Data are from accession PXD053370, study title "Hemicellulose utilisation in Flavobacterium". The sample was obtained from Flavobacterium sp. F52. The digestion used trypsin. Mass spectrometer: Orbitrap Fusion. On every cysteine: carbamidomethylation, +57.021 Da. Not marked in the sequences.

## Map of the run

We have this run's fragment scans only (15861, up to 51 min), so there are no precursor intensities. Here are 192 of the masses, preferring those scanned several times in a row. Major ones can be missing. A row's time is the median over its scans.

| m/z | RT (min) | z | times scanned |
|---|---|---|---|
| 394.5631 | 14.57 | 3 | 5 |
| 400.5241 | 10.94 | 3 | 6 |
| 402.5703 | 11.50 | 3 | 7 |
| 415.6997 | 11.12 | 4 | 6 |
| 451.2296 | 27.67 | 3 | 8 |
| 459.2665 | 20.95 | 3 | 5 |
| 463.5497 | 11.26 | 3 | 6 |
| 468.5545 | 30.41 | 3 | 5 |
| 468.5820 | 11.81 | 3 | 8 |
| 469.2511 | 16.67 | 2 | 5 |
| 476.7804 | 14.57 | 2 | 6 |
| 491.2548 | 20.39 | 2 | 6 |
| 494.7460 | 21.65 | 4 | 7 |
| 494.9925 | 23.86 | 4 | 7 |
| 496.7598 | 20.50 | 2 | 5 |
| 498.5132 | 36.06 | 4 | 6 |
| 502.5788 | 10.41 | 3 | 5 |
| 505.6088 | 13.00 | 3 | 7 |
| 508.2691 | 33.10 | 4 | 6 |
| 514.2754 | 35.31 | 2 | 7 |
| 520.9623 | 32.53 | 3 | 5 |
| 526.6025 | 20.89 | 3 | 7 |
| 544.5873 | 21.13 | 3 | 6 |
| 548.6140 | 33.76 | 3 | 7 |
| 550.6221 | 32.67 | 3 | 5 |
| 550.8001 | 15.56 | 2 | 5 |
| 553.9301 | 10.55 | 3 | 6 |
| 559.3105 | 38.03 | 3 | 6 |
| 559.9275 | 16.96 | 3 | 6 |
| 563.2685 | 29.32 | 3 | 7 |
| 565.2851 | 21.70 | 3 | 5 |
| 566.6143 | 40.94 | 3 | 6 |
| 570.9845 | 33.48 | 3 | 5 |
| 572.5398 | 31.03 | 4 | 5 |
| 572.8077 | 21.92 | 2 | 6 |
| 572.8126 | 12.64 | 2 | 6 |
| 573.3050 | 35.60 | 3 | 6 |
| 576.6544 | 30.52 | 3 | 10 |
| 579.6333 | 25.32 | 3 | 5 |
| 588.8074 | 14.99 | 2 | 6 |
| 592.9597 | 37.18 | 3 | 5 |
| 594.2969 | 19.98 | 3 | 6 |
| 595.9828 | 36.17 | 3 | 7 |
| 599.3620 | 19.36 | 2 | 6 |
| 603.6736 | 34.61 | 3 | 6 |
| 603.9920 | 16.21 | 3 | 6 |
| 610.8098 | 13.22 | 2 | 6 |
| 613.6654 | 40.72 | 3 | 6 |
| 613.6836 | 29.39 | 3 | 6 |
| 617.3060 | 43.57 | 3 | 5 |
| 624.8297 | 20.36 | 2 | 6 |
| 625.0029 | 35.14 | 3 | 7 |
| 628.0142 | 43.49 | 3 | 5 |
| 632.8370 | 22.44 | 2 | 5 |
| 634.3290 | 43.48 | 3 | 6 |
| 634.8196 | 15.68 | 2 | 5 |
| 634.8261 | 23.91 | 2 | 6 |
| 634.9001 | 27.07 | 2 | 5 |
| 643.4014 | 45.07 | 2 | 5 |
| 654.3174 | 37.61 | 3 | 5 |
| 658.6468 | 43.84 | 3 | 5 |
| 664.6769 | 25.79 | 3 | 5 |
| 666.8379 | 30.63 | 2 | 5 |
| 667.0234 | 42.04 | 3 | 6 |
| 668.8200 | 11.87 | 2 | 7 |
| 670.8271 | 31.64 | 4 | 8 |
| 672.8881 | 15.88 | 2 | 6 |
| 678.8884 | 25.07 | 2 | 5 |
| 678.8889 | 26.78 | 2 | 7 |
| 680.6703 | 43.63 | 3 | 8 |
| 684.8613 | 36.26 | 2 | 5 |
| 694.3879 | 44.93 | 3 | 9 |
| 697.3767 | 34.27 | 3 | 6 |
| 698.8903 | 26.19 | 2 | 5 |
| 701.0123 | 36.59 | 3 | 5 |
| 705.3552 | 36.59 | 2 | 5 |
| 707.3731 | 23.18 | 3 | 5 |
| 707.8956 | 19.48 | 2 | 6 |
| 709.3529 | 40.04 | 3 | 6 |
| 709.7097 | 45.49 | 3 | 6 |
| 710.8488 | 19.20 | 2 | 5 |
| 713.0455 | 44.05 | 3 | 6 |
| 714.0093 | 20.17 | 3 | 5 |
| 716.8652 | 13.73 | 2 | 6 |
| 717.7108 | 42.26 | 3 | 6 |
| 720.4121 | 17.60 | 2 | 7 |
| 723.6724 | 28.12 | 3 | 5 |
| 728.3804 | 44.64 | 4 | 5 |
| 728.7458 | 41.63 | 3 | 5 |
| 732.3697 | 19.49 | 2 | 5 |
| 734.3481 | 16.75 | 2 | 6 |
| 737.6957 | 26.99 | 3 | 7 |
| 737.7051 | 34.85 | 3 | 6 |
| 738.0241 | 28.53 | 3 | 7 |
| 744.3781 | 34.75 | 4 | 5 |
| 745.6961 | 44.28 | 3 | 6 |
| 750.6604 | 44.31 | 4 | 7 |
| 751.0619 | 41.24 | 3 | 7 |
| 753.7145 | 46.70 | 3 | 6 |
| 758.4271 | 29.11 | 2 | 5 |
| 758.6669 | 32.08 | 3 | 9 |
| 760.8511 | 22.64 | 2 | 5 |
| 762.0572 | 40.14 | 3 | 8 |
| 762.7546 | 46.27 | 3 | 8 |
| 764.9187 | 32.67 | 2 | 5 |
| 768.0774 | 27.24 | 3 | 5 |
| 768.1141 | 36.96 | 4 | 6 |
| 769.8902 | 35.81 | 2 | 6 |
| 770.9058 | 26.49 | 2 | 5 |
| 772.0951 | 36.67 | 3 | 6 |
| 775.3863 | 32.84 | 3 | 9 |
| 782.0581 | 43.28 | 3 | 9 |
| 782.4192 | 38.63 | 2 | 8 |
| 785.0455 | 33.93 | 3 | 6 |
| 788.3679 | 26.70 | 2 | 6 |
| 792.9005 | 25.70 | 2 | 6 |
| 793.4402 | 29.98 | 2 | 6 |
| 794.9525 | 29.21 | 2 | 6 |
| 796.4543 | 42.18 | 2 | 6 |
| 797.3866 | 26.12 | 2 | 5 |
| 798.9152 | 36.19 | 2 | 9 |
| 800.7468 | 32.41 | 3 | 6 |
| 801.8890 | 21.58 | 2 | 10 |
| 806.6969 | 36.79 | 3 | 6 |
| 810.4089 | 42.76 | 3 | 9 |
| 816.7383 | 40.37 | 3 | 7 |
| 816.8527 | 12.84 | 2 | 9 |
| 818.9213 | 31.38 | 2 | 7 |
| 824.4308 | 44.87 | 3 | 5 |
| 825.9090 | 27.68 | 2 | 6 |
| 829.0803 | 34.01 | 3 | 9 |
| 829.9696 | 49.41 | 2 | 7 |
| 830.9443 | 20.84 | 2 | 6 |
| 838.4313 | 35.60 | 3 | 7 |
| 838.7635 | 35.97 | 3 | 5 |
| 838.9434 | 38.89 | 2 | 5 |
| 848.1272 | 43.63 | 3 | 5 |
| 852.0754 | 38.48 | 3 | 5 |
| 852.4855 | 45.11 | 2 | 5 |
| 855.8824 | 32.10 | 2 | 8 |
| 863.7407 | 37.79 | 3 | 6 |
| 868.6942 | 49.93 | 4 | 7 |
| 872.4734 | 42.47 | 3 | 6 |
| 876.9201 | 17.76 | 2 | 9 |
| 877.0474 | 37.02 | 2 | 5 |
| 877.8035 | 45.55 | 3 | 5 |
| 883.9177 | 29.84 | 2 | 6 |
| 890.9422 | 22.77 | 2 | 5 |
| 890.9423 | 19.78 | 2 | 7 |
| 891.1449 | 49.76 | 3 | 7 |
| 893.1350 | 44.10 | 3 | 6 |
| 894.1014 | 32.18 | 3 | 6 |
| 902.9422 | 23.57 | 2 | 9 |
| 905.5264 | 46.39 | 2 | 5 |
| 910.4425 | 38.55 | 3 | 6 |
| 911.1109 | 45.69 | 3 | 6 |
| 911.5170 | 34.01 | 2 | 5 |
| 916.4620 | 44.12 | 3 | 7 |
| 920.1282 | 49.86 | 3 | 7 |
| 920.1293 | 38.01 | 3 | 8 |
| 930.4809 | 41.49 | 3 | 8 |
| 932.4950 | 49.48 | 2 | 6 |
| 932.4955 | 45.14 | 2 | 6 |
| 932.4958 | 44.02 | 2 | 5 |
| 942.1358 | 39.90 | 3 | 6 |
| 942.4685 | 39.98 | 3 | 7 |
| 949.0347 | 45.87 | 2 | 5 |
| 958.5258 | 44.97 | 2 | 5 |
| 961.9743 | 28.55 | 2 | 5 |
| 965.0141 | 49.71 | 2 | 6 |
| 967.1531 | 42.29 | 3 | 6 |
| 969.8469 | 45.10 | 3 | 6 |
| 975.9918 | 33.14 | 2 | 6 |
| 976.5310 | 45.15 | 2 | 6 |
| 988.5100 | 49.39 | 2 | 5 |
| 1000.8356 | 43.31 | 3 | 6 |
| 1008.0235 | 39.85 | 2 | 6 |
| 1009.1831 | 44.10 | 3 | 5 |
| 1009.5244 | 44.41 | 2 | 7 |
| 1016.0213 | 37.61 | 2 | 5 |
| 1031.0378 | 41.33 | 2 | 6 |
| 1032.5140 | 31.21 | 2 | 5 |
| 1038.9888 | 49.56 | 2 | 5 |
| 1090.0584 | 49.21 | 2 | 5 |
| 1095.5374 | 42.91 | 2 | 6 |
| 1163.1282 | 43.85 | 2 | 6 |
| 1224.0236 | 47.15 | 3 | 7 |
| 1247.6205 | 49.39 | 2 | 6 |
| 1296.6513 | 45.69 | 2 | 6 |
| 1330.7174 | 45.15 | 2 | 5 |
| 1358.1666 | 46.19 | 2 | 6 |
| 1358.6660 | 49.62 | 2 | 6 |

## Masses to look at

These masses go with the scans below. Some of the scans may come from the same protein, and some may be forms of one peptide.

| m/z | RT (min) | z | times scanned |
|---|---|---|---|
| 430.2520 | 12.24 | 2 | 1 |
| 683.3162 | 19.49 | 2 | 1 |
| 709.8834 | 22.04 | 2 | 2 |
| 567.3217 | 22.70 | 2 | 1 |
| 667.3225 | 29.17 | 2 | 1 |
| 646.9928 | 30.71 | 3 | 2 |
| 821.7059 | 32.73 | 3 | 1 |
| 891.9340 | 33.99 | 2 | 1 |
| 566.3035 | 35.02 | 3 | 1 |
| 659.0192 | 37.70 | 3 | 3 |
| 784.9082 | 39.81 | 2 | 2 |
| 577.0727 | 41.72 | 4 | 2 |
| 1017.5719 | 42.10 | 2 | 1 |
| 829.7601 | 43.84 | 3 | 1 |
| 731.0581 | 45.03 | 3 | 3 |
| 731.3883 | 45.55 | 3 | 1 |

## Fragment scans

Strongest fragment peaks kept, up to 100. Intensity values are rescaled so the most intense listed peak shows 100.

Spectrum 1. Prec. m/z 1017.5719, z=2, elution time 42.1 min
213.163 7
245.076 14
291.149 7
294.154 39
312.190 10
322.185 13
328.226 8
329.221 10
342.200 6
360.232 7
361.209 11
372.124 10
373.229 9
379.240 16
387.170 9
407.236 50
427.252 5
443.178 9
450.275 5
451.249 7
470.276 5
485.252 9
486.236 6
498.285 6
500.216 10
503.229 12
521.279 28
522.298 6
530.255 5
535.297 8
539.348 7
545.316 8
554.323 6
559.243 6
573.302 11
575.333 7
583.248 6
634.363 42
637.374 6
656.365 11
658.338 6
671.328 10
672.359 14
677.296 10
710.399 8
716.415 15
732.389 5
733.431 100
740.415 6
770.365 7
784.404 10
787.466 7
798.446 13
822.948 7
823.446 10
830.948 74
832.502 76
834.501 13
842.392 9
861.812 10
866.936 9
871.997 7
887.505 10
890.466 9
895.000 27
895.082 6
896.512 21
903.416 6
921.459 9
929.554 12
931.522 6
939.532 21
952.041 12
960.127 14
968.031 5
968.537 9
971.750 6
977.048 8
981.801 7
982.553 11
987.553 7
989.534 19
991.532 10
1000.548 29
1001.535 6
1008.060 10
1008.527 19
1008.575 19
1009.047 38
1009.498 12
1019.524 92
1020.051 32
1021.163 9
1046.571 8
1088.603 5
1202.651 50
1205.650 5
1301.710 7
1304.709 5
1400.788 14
Assigned peaks: {"294.154": "b3", "322.185": "y2", "379.240": "a4", "407.236": "b4", "485.252": "y3", "521.279": "b5", "634.363": "b6", "671.328": "y4", "716.415": "b7-NH3", "733.431": "b7", "784.404": "y5", "832.502": "b8", "921.459": "y6", "929.554": "b9", "939.532": "y15²⁺", "968.031": "y16²⁺", "968.537": "y16²⁺ isotope", "1008.575": "precursor-H2O²⁺", "1009.047": "precursor-NH3²⁺", "1202.651": "y9", "1301.710": "y10", "1400.788": "y11"}
Proposed peptide: VGHINLVVPIAHIWYFR
Estimated confidence: 99%
Lower-ranked matches: -
Protein: DNA-directed RNA polymerase subunit beta' (rpoC, A0A444W0W1, Flavobacterium anhuiense)

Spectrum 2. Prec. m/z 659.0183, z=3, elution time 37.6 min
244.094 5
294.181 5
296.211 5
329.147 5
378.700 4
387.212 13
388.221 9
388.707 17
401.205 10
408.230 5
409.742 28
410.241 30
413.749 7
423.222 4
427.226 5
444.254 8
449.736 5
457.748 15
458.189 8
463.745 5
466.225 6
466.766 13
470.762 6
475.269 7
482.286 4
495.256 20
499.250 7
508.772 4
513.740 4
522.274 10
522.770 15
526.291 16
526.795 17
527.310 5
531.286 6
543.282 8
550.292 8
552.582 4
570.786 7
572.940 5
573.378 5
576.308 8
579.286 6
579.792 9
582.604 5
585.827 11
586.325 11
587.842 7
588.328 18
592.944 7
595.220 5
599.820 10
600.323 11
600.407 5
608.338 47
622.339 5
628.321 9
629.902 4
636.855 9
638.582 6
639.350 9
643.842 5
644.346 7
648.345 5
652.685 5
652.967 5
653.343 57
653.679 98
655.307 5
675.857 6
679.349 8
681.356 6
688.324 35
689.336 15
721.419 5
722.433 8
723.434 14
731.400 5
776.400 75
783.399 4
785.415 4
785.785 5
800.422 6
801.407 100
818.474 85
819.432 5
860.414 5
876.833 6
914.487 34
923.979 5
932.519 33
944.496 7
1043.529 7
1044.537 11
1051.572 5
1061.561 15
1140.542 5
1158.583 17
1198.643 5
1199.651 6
Assigned peaks: {"244.094": "EN internal", "294.181": "y2", "388.221": "b4", "401.205": "b9²⁺", "408.230": "y3", "409.742": "y7²⁺", "410.241": "y7²⁺ isotope", "427.226": "b5-H2O", "457.748": "b10²⁺", "466.766": "y8²⁺", "495.256": "y4", "522.274": "b11²⁺", "522.770": "y9-NH3²⁺", "531.286": "y9²⁺", "570.786": "b12-NH3²⁺", "579.286": "b12²⁺", "579.792": "b12²⁺ isotope", "608.338": "y5", "653.343": "precursor-NH3³⁺", "653.679": "precursor-NH3³⁺ isotope", "675.857": "b14-NH3²⁺", "688.324": "b8", "721.419": "y6", "783.399": "b9-H2O", "785.415": "y15-H2O²⁺", "801.407": "b9", "818.474": "y7", "914.487": "b10", "923.979": "y18²⁺", "932.519": "y8", "1043.529": "b11", "1044.537": "y9-NH3", "1061.561": "y9", "1140.542": "b12-NH3"}
Proposed peptide: KSTAGGGEIIENPILSNFK
Estimated confidence: 99%
Lower-ranked matches: -
Protein: DNA-directed RNA polymerase subunit beta' (rpoC, A0A444W0W1, Flavobacterium anhuiense)

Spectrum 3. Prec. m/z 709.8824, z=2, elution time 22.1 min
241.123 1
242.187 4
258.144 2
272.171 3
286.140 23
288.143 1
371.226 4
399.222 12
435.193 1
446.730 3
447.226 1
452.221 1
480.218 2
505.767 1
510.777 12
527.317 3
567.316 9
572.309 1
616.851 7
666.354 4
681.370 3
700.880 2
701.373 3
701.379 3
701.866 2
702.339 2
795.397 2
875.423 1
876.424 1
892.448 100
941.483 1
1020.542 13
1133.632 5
Assigned peaks: {"242.187": "LK internal", "258.144": "a3", "286.140": "b3", "371.226": "a4", "399.222": "b4", "435.193": "y3-NH3", "446.730": "y7²⁺", "452.221": "y3", "510.777": "y8²⁺", "527.317": "b5", "567.316": "y9²⁺", "616.851": "y10²⁺", "666.354": "y5", "681.370": "y11²⁺", "700.880": "precursor-H2O²⁺", "701.373": "precursor-NH3²⁺", "701.379": "precursor-H2O²⁺ isotope", "795.397": "y6", "875.423": "y7-NH3", "876.424": "y7-NH3 isotope", "892.448": "y7", "1020.542": "y8", "1133.632": "y9"}
Proposed peptide: GEVLKPETINYR
Estimated confidence: 99%
Lower-ranked matches: -
Protein: DNA-directed RNA polymerase subunit beta' (rpoC, A0A444W0W1, Flavobacterium anhuiense)

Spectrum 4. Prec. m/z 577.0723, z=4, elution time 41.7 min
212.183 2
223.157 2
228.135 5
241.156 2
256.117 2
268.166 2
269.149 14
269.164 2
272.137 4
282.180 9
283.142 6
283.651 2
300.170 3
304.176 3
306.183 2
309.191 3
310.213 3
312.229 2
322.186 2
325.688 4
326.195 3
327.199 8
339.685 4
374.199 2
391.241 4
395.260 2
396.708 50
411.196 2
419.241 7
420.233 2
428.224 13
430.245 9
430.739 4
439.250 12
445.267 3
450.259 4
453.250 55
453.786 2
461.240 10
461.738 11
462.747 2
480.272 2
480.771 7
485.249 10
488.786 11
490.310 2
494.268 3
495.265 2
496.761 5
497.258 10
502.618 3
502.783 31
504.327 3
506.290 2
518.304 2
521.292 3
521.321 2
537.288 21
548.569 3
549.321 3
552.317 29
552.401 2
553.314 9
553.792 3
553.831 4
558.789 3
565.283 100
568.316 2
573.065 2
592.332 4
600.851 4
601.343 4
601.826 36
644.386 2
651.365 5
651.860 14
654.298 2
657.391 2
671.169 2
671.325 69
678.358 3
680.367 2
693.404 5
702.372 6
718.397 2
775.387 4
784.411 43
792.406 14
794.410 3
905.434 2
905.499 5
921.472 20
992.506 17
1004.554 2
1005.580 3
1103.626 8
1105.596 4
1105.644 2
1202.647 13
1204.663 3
Relative to scan 1, this peptide measures about 271.13 Da heavier. Shared peaks include that scan's y2, y3, y4, y5, y6 and y9. Shifted by that mass: scan 1's b3 to 565.283 (b5 here), b4 to 678.358 (b6 here), b5 to 792.406 (b7 here), b6 to 905.499 (b8 here), b7 to 1004.554 (b9 here).
Assigned peaks: {"228.135": "IN internal", "272.137": "b2", "282.180": "PIA internal", "283.142": "b5²⁺", "300.170": "IW internal", "304.176": "y2-H2O", "310.213": "VPI internal", "312.229": "LVV internal", "322.186": "y2", "327.199": "NLV internal", "339.685": "b6²⁺", "396.708": "b7²⁺", "411.196": "b4-NH3", "419.241": "PIAH internal", "428.224": "b4", "450.259": "RVGH internal", "453.250": "b8²⁺", "461.240": "y6²⁺", "461.738": "y6²⁺ isotope", "485.249": "y3", "494.268": "b9-NH3²⁺", "496.761": "y7²⁺", "502.783": "b9²⁺", "537.288": "a5", "552.317": "b10²⁺", "565.283": "b5", "592.332": "b11-NH3²⁺", "600.851": "b11²⁺", "601.826": "y9²⁺", "651.365": "y10²⁺", "654.298": "y4-NH3", "657.391": "b12²⁺", "671.325": "y4", "678.358": "b6", "718.397": "PIAHIW internal", "775.387": "b7-NH3", "784.411": "y5", "792.406": "b7", "905.499": "b8", "921.472": "y6", "992.506": "y7", "1004.554": "b9", "1103.626": "b10", "1105.596": "y8", "1202.647": "y9"}
Proposed peptide: DRVGHINLVVPIAHIWYFR
Estimated confidence: 99%
Lower-ranked matches: -
Protein: DNA-directed RNA polymerase subunit beta' (rpoC, A0A444W0W1, Flavobacterium anhuiense)

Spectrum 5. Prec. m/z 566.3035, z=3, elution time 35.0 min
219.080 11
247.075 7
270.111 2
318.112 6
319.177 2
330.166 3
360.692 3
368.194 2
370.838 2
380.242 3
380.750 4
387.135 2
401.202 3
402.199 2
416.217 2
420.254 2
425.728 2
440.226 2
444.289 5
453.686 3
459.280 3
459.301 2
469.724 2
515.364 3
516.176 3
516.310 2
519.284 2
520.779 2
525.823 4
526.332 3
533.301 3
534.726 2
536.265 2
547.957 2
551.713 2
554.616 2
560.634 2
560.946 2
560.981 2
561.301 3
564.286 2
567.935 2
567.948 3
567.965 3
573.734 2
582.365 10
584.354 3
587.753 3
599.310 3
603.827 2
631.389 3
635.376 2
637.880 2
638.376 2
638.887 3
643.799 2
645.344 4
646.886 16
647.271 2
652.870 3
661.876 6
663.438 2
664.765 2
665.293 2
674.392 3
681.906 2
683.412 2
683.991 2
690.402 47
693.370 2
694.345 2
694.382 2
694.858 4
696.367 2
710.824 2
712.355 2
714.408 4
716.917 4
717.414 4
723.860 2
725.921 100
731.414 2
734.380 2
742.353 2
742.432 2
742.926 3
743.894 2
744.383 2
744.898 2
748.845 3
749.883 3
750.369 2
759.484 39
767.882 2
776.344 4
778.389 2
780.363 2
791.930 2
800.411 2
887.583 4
Assigned peaks: {"219.080": "a2", "247.075": "b2", "318.112": "b3", "330.166": "SEL internal", "380.242": "y6²⁺", "387.135": "b4-H2O", "401.202": "ASEL internal", "444.289": "y7²⁺", "469.724": "b8²⁺", "515.364": "y4", "516.176": "b5-H2O", "525.823": "y8²⁺", "560.634": "precursor-NH3³⁺", "582.365": "y9²⁺", "637.880": "y10-H2O²⁺", "638.376": "y10-NH3²⁺", "646.886": "y10²⁺", "647.271": "b6", "681.906": "y11-NH3²⁺", "690.402": "y11²⁺", "716.917": "y12-H2O²⁺", "717.414": "y12-NH3²⁺", "725.921": "y12²⁺", "759.484": "y6", "887.583": "y7"}
Proposed peptide: DMASELYKPFVIRK
Estimated confidence: 99%
Lower-ranked matches: -
Protein: DNA-directed RNA polymerase subunit beta' (rpoC, A0A444W0W1, Flavobacterium anhuiense)

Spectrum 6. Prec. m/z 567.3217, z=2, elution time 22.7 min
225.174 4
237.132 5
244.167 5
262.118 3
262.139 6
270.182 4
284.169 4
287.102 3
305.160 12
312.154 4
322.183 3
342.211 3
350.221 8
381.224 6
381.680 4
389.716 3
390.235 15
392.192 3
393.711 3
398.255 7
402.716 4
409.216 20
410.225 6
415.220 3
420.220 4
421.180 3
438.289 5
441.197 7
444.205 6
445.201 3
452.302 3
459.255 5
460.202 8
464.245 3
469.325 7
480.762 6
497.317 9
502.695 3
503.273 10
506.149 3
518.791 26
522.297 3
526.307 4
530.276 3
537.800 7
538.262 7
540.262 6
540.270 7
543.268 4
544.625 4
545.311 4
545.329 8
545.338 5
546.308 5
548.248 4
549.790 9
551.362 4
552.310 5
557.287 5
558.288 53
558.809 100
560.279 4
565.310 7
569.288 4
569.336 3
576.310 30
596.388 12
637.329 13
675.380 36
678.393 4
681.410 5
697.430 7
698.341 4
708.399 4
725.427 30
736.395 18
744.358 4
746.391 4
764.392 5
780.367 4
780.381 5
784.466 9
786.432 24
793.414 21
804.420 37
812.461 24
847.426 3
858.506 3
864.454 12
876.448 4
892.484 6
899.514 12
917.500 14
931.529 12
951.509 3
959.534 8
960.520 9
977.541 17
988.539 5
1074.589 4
Assigned peaks: {"305.160": "y2-NH3", "322.183": "y2", "381.224": "b3-NH3", "392.192": "y3-NH3", "398.255": "b3", "409.216": "y3", "415.220": "VVES internal", "469.325": "a4", "480.762": "y8-NH3²⁺", "497.317": "b4", "538.262": "y4", "558.809": "precursor-NH3²⁺", "596.388": "b5", "637.329": "y5", "697.430": "a6", "708.399": "b6-NH3", "725.427": "b6", "736.395": "y6", "784.466": "a7", "812.461": "b7", "847.426": "y7-NH3", "864.454": "y7", "931.529": "a8", "959.534": "b8", "960.520": "y8-NH3", "977.541": "y8"}
Proposed peptide: RLQVVESFR
Estimated confidence: 99%
Lower-ranked matches: -
Protein: DNA-directed RNA polymerase subunit beta' (rpoC, A0A444W0W1, Flavobacterium anhuiense)

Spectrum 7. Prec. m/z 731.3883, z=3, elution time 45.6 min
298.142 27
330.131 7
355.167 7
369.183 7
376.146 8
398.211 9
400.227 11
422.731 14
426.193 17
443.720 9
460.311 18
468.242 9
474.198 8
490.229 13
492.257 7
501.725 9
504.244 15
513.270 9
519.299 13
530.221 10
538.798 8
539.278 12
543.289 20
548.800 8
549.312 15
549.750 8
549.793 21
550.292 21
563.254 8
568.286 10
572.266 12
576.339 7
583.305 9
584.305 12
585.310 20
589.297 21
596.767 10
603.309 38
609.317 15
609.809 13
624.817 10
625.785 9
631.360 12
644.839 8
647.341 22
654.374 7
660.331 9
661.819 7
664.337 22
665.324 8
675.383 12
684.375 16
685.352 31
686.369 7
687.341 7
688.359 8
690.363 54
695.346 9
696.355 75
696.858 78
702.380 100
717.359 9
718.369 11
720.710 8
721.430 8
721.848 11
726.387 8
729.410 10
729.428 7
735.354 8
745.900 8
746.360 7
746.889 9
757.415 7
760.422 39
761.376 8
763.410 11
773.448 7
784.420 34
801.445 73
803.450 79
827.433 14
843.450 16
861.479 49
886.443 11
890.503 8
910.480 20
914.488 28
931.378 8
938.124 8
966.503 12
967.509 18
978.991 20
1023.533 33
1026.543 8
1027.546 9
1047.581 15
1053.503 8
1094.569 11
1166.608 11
Assigned peaks: {"426.193": "PEAAG internal", "460.311": "y4", "490.229": "FNEV internal", "504.244": "LFNE internal", "539.278": "y10-NH3²⁺", "583.305": "y11²⁺", "585.310": "b5-H2O", "603.309": "b5", "684.375": "b6-H2O", "685.352": "b6-NH3", "687.341": "y13-H2O²⁺", "690.363": "y6", "696.355": "y13²⁺", "696.858": "y13²⁺ isotope", "702.380": "b6", "773.448": "a7", "784.420": "b7-NH3", "801.445": "b7", "803.450": "y7", "966.503": "y8", "1023.533": "y9", "1027.546": "b9", "1094.569": "y10"}
Proposed peptide: VLFNEVVPEAAGYIN[+0.9840]DVLTK
Estimated confidence: 95%
Lower-ranked matches: -
Protein: DNA-directed RNA polymerase subunit beta' (rpoC, A0A444W0W1, Flavobacterium anhuiense)

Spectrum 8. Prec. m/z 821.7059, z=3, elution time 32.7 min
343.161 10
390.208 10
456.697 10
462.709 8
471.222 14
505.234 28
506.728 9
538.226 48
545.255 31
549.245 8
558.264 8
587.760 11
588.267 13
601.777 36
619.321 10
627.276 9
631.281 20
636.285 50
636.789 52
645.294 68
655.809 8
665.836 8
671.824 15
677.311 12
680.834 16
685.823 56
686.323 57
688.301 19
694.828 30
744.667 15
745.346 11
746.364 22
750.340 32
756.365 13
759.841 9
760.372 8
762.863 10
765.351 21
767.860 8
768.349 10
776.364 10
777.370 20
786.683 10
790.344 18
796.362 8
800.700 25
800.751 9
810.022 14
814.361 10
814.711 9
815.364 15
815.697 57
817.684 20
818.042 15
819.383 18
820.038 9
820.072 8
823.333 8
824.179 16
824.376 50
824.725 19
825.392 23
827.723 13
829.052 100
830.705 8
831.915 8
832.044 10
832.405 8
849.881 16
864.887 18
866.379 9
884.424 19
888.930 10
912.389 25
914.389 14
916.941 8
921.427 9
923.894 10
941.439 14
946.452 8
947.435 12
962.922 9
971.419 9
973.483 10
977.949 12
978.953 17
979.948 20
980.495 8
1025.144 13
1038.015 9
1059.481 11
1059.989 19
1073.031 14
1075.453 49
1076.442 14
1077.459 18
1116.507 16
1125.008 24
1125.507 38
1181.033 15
Assigned peaks: {"390.208": "y4", "456.697": "y8²⁺", "462.709": "b8-NH3²⁺", "471.222": "b8²⁺", "505.234": "y5", "538.226": "y9²⁺", "587.760": "y10²⁺", "588.267": "y10²⁺ isotope", "601.777": "b10²⁺", "631.281": "y11²⁺", "636.285": "b11-H2O²⁺", "636.789": "b11-NH3²⁺", "645.294": "b11²⁺", "685.823": "b12-H2O²⁺", "686.323": "b12-NH3²⁺", "688.301": "y12²⁺", "694.828": "b12²⁺", "756.365": "b6", "765.351": "y7", "776.364": "b13²⁺", "790.344": "y14²⁺", "815.697": "precursor-H2O³⁺", "849.881": "b14²⁺", "884.424": "b7", "912.389": "y8", "914.389": "b15-H2O²⁺", "941.439": "b8", "971.419": "b16-NH3²⁺", "979.948": "b16²⁺", "1075.453": "y9"}
Proposed peptide: NIREDQQGFNSVYM[+15.9949]M[+15.9949]LDSGAR
Estimated confidence: 99%
Lower-ranked matches: -
Protein: DNA-directed RNA polymerase subunit beta' (rpoC, A0A444W0W1, Flavobacterium anhuiense)

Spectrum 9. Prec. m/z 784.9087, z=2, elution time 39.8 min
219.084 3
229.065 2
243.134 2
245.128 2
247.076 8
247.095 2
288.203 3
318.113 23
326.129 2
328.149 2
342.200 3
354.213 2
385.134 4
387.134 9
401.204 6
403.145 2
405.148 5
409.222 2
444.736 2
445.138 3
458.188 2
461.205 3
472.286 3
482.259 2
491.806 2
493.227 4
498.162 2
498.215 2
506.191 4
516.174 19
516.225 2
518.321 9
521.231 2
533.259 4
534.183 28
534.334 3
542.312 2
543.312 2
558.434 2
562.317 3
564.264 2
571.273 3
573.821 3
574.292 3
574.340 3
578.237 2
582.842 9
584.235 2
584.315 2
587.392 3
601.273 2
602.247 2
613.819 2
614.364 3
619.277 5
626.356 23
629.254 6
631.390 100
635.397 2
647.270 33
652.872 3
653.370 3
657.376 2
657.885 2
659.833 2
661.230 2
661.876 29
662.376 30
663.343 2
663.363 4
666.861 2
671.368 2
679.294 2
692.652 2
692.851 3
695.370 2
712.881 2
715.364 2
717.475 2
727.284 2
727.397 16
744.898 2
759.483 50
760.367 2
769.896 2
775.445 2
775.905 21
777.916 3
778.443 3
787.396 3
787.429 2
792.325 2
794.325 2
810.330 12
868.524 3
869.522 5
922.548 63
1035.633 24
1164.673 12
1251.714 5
Compared with scan 5, the neutral mass is about 128.09 Da lighter. The peaks in common include scan 5's b2, b3 and b6. Moved by the same mass, divided by the ion's charge: scan 5's y6 to 631.390 (y5 here), y7 to 759.483 (y6 here), y9²⁺ to 518.321 (y8²⁺ here), y10²⁺ to 582.842 (y9²⁺ here), y11²⁺ to 626.356 (y10²⁺ here).
Assigned peaks: {"219.084": "a2", "229.065": "b2-H2O", "243.134": "EL internal", "245.128": "PF internal", "247.076": "b2", "288.203": "y2", "318.113": "b3", "387.134": "b4-H2O", "401.204": "ASEL internal", "405.148": "b4", "461.205": "b8-NH3²⁺", "493.227": "SELY internal", "506.191": "a5", "516.174": "b5-H2O", "518.321": "y8²⁺", "534.183": "b5", "534.334": "y4", "582.842": "y9²⁺", "614.364": "y5-NH3", "619.277": "a6", "626.356": "y10²⁺", "629.254": "b6-H2O", "631.390": "y5", "647.270": "b6", "652.872": "y11-H2O²⁺", "653.370": "y11-NH3²⁺", "661.876": "y11²⁺", "662.376": "y11²⁺ isotope", "727.397": "y12²⁺", "759.483": "y6", "775.905": "precursor-H2O²⁺", "792.325": "b7-H2O", "810.330": "b7", "922.548": "y7", "1035.633": "y8", "1164.673": "y9", "1251.714": "y10"}
Proposed peptide: DMASELYKPFVIR
Estimated confidence: 99%
Lower-ranked matches: -
Protein: DNA-directed RNA polymerase subunit beta' (rpoC, A0A444W0W1, Flavobacterium anhuiense)

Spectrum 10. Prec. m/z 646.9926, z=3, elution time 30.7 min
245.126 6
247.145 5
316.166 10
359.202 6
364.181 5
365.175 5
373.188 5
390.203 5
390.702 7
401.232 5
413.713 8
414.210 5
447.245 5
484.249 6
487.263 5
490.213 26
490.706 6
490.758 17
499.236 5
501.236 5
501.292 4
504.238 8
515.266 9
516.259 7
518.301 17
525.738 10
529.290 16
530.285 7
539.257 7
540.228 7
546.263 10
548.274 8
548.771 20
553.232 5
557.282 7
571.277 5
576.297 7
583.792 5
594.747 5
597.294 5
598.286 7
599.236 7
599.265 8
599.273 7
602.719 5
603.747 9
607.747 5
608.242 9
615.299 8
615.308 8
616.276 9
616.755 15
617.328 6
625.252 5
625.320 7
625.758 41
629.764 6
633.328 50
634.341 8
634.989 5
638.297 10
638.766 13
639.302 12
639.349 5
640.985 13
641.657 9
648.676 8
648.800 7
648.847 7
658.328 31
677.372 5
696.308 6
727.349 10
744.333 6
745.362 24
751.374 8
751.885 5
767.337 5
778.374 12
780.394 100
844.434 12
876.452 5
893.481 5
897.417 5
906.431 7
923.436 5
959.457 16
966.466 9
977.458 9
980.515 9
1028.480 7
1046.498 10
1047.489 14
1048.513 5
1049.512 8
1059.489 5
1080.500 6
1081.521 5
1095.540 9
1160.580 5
Assigned peaks: {"364.181": "b6-H2O²⁺", "373.188": "b6²⁺", "390.702": "y6²⁺", "401.232": "b3", "413.713": "b7-H2O²⁺", "414.210": "b7-NH3²⁺", "447.245": "y7²⁺", "490.758": "y8²⁺", "501.292": "a4", "518.301": "y4", "529.290": "b4", "548.274": "y9²⁺", "571.277": "b10-H2O²⁺", "633.328": "y5", "640.985": "precursor-H2O³⁺", "658.328": "b5", "727.349": "b6-H2O", "745.362": "b6", "780.394": "y6", "844.434": "b7", "876.452": "y7-NH3", "893.481": "y7", "959.457": "b8", "980.515": "y8", "1028.480": "b9-H2O", "1046.498": "b9", "1095.540": "y9"}
Proposed peptide: RMLQESVDSLFDNTRK
Estimated confidence: 99%
Lower-ranked matches: -
Protein: DNA-directed RNA polymerase subunit beta' (rpoC, A0A444W0W1, Flavobacterium anhuiense)

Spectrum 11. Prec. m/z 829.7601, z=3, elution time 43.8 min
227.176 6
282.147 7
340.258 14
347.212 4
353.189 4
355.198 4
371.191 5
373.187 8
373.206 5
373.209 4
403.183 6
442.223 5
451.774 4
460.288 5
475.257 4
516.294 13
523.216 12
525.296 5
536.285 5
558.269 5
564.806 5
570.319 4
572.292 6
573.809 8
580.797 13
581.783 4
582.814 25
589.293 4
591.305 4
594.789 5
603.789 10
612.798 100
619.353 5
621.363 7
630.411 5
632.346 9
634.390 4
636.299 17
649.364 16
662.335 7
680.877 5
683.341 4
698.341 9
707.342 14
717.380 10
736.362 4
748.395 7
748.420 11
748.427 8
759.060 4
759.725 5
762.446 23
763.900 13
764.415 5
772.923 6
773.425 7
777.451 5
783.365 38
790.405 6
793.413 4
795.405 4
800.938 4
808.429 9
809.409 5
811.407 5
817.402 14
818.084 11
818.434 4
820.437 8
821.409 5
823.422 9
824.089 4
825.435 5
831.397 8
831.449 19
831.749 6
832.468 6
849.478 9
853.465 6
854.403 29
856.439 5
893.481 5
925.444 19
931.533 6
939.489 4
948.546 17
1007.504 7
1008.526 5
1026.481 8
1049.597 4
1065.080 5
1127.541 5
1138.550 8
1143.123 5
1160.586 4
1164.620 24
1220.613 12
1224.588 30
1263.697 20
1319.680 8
Assigned peaks: {"371.191": "PTTA internal", "403.183": "SVTD internal", "516.294": "b10-H2O²⁺", "523.216": "y4", "525.296": "b10²⁺", "536.285": "b5", "573.809": "b11-H2O²⁺", "580.797": "y11-CH4SO²⁺", "582.814": "b11²⁺", "589.293": "PTTAAF internal", "603.789": "y11-H2O²⁺", "612.798": "y11²⁺", "632.346": "b12²⁺", "636.299": "y5", "649.364": "b6", "662.335": "y12²⁺", "680.877": "b13²⁺", "762.446": "b7", "772.923": "b15-H2O²⁺", "773.425": "b15-H2O²⁺ isotope", "783.365": "y6", "790.405": "y7-CH4SO", "808.429": "b16-H2O²⁺", "824.089": "precursor-NH3³⁺", "849.478": "b8", "854.403": "y7", "925.444": "y8", "948.546": "b9", "1026.481": "y9", "1049.597": "b10", "1127.541": "y10", "1160.586": "y11-CH4SO", "1164.620": "b11", "1224.588": "y11", "1263.697": "b12"}
Proposed peptide: DIIGHILSVTDVPTTAAFLDNM[+15.9949]K
Estimated confidence: 99%
Lower-ranked matches: -
Protein: DNA-directed RNA polymerase subunit beta' (rpoC, A0A444W0W1, Flavobacterium anhuiense)
Likely co-fragmented peptide: ILLVEDDLNFGAVLK, charge 2, m/z 829.97; its peaks: b2 227.176, b3 340.258, y6 634.390, y7 748.427, y11 1220.613, y12 1319.680

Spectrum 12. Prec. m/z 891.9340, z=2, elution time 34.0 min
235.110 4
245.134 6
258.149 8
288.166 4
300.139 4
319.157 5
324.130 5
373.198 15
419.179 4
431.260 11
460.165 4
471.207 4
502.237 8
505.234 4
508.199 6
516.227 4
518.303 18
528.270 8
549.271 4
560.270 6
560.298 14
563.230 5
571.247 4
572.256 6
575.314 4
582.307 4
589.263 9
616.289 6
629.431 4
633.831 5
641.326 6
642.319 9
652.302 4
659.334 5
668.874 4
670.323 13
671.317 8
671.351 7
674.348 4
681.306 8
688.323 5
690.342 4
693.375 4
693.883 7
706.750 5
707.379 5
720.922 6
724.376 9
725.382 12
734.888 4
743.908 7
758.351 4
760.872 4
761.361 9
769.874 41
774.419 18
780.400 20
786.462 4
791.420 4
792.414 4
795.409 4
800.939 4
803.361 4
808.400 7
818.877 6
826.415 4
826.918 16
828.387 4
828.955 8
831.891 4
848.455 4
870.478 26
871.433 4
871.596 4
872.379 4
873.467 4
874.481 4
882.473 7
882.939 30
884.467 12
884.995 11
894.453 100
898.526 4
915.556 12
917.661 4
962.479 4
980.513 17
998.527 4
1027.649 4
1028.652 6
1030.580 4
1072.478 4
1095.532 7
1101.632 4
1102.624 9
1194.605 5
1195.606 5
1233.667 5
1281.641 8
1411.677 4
Compared with scan 10, the neutral mass is about 156.10 Da lighter. Recurring here: that scan's y4, y6, y8 and y9. Moved by the same mass: that scan's b3 to 245.134 (b2 here), b4 to 373.198 (b3 here), b5 to 502.237 (b4 here), b6 to 589.263 (b5 here), b7 to 688.323 (b6 here).
Assigned peaks: {"245.134": "b2", "373.198": "b3", "502.237": "b4", "518.303": "y4", "571.247": "b5-H2O", "589.263": "b5", "641.326": "y11²⁺", "670.323": "b6-H2O", "671.317": "b6-NH3", "688.323": "b6", "760.872": "y13-H2O²⁺", "761.361": "y13-NH3²⁺", "769.874": "y13²⁺", "780.400": "y6", "803.361": "b7", "818.877": "b14²⁺", "826.415": "y14²⁺", "872.379": "b8-H2O", "882.939": "precursor-H2O²⁺", "980.513": "y8", "1095.532": "y9", "1194.605": "y10", "1195.606": "y10 isotope", "1281.641": "y11"}
Proposed peptide: MLQESVDSLFDNTRK
Estimated confidence: 99%
Lower-ranked matches: -
Protein: DNA-directed RNA polymerase subunit beta' (rpoC, A0A444W0W1, Flavobacterium anhuiense)

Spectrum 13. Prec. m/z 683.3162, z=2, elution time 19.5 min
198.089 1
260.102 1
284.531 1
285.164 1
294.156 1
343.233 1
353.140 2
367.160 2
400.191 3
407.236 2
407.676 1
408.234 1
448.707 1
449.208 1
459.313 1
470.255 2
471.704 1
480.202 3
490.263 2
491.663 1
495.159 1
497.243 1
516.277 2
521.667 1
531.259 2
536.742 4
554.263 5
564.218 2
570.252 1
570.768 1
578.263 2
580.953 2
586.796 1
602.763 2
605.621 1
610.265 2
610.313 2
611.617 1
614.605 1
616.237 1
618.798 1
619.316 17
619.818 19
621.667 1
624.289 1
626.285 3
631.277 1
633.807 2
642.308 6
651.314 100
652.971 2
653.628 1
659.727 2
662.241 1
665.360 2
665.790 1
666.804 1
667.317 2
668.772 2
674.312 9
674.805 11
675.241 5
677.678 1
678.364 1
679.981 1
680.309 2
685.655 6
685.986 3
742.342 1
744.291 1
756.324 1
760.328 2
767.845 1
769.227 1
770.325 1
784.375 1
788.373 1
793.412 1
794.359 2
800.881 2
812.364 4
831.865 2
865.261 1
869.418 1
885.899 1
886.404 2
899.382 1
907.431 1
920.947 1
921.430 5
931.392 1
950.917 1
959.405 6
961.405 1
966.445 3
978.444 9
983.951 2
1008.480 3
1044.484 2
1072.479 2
Assigned peaks: {"343.233": "y3-CH4SO", "400.191": "b3", "480.202": "b7²⁺", "490.263": "y4-CH4SO", "497.243": "b4", "536.742": "b8²⁺", "554.263": "y4", "586.796": "y9-CH4SO²⁺", "610.265": "b9²⁺", "618.798": "y9²⁺", "626.285": "b5", "651.314": "precursor-CH4SO²⁺", "674.312": "precursor-H2O²⁺", "674.805": "precursor-NH3²⁺", "794.359": "b6-H2O", "812.364": "b6", "959.405": "b7", "966.445": "y7", "1008.480": "b8-CH4SO", "1044.484": "a8", "1072.479": "b8"}
Proposed peptide: ENRPEWM[+15.9949]IM[+15.9949]K
Estimated confidence: 99%
Lower-ranked matches: -
Protein: DNA-directed RNA polymerase subunit beta' (rpoC, A0A444W0W1, Flavobacterium anhuiense)

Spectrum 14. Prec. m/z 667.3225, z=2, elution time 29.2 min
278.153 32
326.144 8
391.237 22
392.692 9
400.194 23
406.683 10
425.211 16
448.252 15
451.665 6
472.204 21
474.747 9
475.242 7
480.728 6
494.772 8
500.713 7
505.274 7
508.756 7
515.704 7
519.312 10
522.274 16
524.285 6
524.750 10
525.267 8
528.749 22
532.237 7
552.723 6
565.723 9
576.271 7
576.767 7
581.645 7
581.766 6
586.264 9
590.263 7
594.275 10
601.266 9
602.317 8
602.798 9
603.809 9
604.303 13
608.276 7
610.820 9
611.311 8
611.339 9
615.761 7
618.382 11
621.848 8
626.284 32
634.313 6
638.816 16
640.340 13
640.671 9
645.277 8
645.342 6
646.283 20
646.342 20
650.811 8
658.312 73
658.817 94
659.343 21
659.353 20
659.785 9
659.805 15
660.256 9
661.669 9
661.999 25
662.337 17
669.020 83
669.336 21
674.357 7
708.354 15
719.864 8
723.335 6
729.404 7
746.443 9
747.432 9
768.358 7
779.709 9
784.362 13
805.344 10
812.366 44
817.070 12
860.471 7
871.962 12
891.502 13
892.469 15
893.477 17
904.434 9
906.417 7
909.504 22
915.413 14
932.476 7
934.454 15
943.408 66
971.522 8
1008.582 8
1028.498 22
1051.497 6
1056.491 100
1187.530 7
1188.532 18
Relative to scan 13, this peptide measures about 31.99 Da lighter. The peaks in common include scan 13's b3, b5 and b6. Shifted by that mass, divided by the ion's charge: that scan's b9²⁺ to 594.275, y4 to 522.274, y7 to 934.454, y9²⁺ to 602.798.
Assigned peaks: {"278.153": "y2", "391.237": "y3", "400.194": "b3", "406.683": "b6²⁺", "472.204": "b7²⁺", "522.274": "y4", "528.749": "b8²⁺", "594.275": "b9²⁺", "602.798": "y9²⁺", "608.276": "b5-H2O", "626.284": "b5", "658.312": "precursor-H2O²⁺", "658.817": "precursor-NH3²⁺", "708.354": "y5", "812.366": "b6", "915.413": "a7", "934.454": "y7", "943.408": "b7", "1028.498": "a8", "1056.491": "b8", "1187.530": "b9"}
Proposed peptide: ENRPEWMIMK
Estimated confidence: 99%
Lower-ranked matches: -
Protein: DNA-directed RNA polymerase subunit beta' (rpoC, A0A444W0W1, Flavobacterium anhuiense)

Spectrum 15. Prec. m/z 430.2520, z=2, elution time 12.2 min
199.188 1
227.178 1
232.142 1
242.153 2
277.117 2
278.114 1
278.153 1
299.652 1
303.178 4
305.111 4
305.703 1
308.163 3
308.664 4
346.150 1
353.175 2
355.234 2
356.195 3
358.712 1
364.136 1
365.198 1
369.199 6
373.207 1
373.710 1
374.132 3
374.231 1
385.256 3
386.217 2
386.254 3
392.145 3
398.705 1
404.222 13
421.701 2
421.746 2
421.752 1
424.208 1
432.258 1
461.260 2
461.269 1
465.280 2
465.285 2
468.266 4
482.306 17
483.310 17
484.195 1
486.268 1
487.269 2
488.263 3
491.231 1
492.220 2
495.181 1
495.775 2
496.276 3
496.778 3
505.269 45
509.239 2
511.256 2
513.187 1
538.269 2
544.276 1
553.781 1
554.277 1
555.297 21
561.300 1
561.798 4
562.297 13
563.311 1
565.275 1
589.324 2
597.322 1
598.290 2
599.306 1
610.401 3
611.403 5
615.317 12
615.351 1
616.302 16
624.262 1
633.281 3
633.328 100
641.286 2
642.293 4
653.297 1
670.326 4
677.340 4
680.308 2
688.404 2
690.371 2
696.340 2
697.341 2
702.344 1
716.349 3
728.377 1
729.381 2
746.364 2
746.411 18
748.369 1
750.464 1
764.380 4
Assigned peaks: {"227.178": "b2", "232.142": "y2", "303.178": "y3", "308.163": "y6-H2O²⁺", "355.234": "b3", "365.198": "y7-NH3²⁺", "373.710": "y7²⁺", "386.217": "y4-H2O", "404.222": "y4", "421.746": "precursor-NH3²⁺", "487.269": "y5-H2O", "505.269": "y5", "615.317": "y6-H2O", "616.302": "y6-NH3", "633.328": "y6", "729.381": "y7-NH3", "746.411": "y7"}
Proposed peptide: IIQTTAGR
Estimated confidence: 99%
Lower-ranked matches: -
Protein: DNA-directed RNA polymerase subunit beta' (rpoC, A0A444W0W1, Flavobacterium anhuiense)

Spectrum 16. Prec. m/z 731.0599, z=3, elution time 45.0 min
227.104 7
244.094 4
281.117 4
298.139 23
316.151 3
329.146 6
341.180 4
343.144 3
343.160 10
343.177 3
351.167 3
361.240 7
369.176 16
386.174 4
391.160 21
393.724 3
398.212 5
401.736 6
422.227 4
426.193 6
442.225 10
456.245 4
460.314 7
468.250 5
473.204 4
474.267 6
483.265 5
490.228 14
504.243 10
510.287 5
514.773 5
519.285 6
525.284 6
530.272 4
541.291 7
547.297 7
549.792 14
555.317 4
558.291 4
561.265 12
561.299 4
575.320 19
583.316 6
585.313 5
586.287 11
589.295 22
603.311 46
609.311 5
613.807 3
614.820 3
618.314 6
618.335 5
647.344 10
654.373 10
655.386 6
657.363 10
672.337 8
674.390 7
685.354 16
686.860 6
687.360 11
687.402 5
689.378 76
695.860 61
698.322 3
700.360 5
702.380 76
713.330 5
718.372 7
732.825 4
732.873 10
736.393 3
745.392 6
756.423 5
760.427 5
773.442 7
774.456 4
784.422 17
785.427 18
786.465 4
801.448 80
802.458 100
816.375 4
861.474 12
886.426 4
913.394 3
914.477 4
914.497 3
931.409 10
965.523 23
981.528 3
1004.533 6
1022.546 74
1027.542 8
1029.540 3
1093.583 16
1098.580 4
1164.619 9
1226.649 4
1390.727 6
Compared with scan 7, this peptide measures about 0.99 Da lighter. The peaks in common include scan 7's b5, b6, b7, b9 and y4. Shifted by that mass: that scan's y6 to 689.378, y7 to 802.458, y8 to 965.523, y9 to 1022.546, y10 to 1093.583.
Assigned peaks: {"227.104": "PE internal", "244.094": "NE internal", "298.139": "PEA internal", "329.146": "NDV internal", "343.160": "NEV internal", "361.240": "y3", "369.176": "PEAA internal", "391.160": "FNE internal", "401.736": "y7²⁺", "426.193": "PEAAG internal", "442.225": "NEVV internal", "460.314": "y4", "474.267": "b4", "483.265": "y8²⁺", "490.228": "FNEV internal", "504.243": "LFNE internal", "547.297": "y10²⁺", "575.320": "a5", "586.287": "b5-NH3", "603.311": "b5", "647.344": "y12²⁺", "685.354": "b6-NH3", "686.860": "y13-H2O²⁺", "687.360": "y13-NH3²⁺", "689.378": "y6", "695.860": "y13²⁺", "702.380": "b6", "736.393": "y14-H2O²⁺", "745.392": "y14²⁺", "784.422": "b7-NH3", "785.427": "y7-NH3", "801.448": "b7", "802.458": "y7", "965.523": "y8", "1004.533": "y9-H2O", "1022.546": "y9", "1027.542": "b9", "1093.583": "y10", "1098.580": "b10", "1164.619": "y11", "1226.649": "b12", "1390.727": "y13"}
Proposed peptide: VLFNEVVPEAAGYINDVLTK
Estimated confidence: 99%
Lower-ranked matches: -
Protein: DNA-directed RNA polymerase subunit beta' (rpoC, A0A444W0W1, Flavobacterium anhuiense)

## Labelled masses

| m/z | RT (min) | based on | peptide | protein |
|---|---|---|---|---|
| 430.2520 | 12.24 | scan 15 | IIQTTAGR | rpoC |
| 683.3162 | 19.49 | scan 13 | ENRPEWM[+15.9949]IM[+15.9949]K | rpoC |
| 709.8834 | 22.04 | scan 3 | GEVLKPETINYR | rpoC |
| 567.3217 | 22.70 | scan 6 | RLQVVESFR | rpoC |
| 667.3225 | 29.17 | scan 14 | ENRPEWMIMK | rpoC |
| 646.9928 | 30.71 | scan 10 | RMLQESVDSLFDNTRK | rpoC |
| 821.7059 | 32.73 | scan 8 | NIREDQQGFNSVYM[+15.9949]M[+15.9949]LDSGAR | rpoC |
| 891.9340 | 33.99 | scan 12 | MLQESVDSLFDNTRK | rpoC |
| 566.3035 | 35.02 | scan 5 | DMASELYKPFVIRK | rpoC |
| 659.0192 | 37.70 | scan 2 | KSTAGGGEIIENPILSNFK | rpoC |
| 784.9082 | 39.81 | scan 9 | DMASELYKPFVIR | rpoC |
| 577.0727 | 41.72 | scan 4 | DRVGHINLVVPIAHIWYFR | rpoC |
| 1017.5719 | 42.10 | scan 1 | VGHINLVVPIAHIWYFR | rpoC |
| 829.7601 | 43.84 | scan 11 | DIIGHILSVTDVPTTAAFLDNM[+15.9949]K | rpoC |
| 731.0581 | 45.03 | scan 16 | VLFNEVVPEAAGYINDVLTK | rpoC |
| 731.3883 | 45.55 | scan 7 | VLFNEVVPEAAGYIN[+0.9840]DVLTK | rpoC |

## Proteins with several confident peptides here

- Scans 1, 2, 3, 4, 5, 6, 7, 8, 9, 10, 11, 12, 13, 14, 15 and 16: 14 peptides of DNA-directed RNA polymerase subunit beta' (rpoC, A0A444W0W1, Flavobacterium anhuiense). These scans cover residues 57-68, 121-139, 258-266, 273-282, 339-354, 413-426, 612-639, 644-666, 741-761 and 782-800 of its 1457 residues.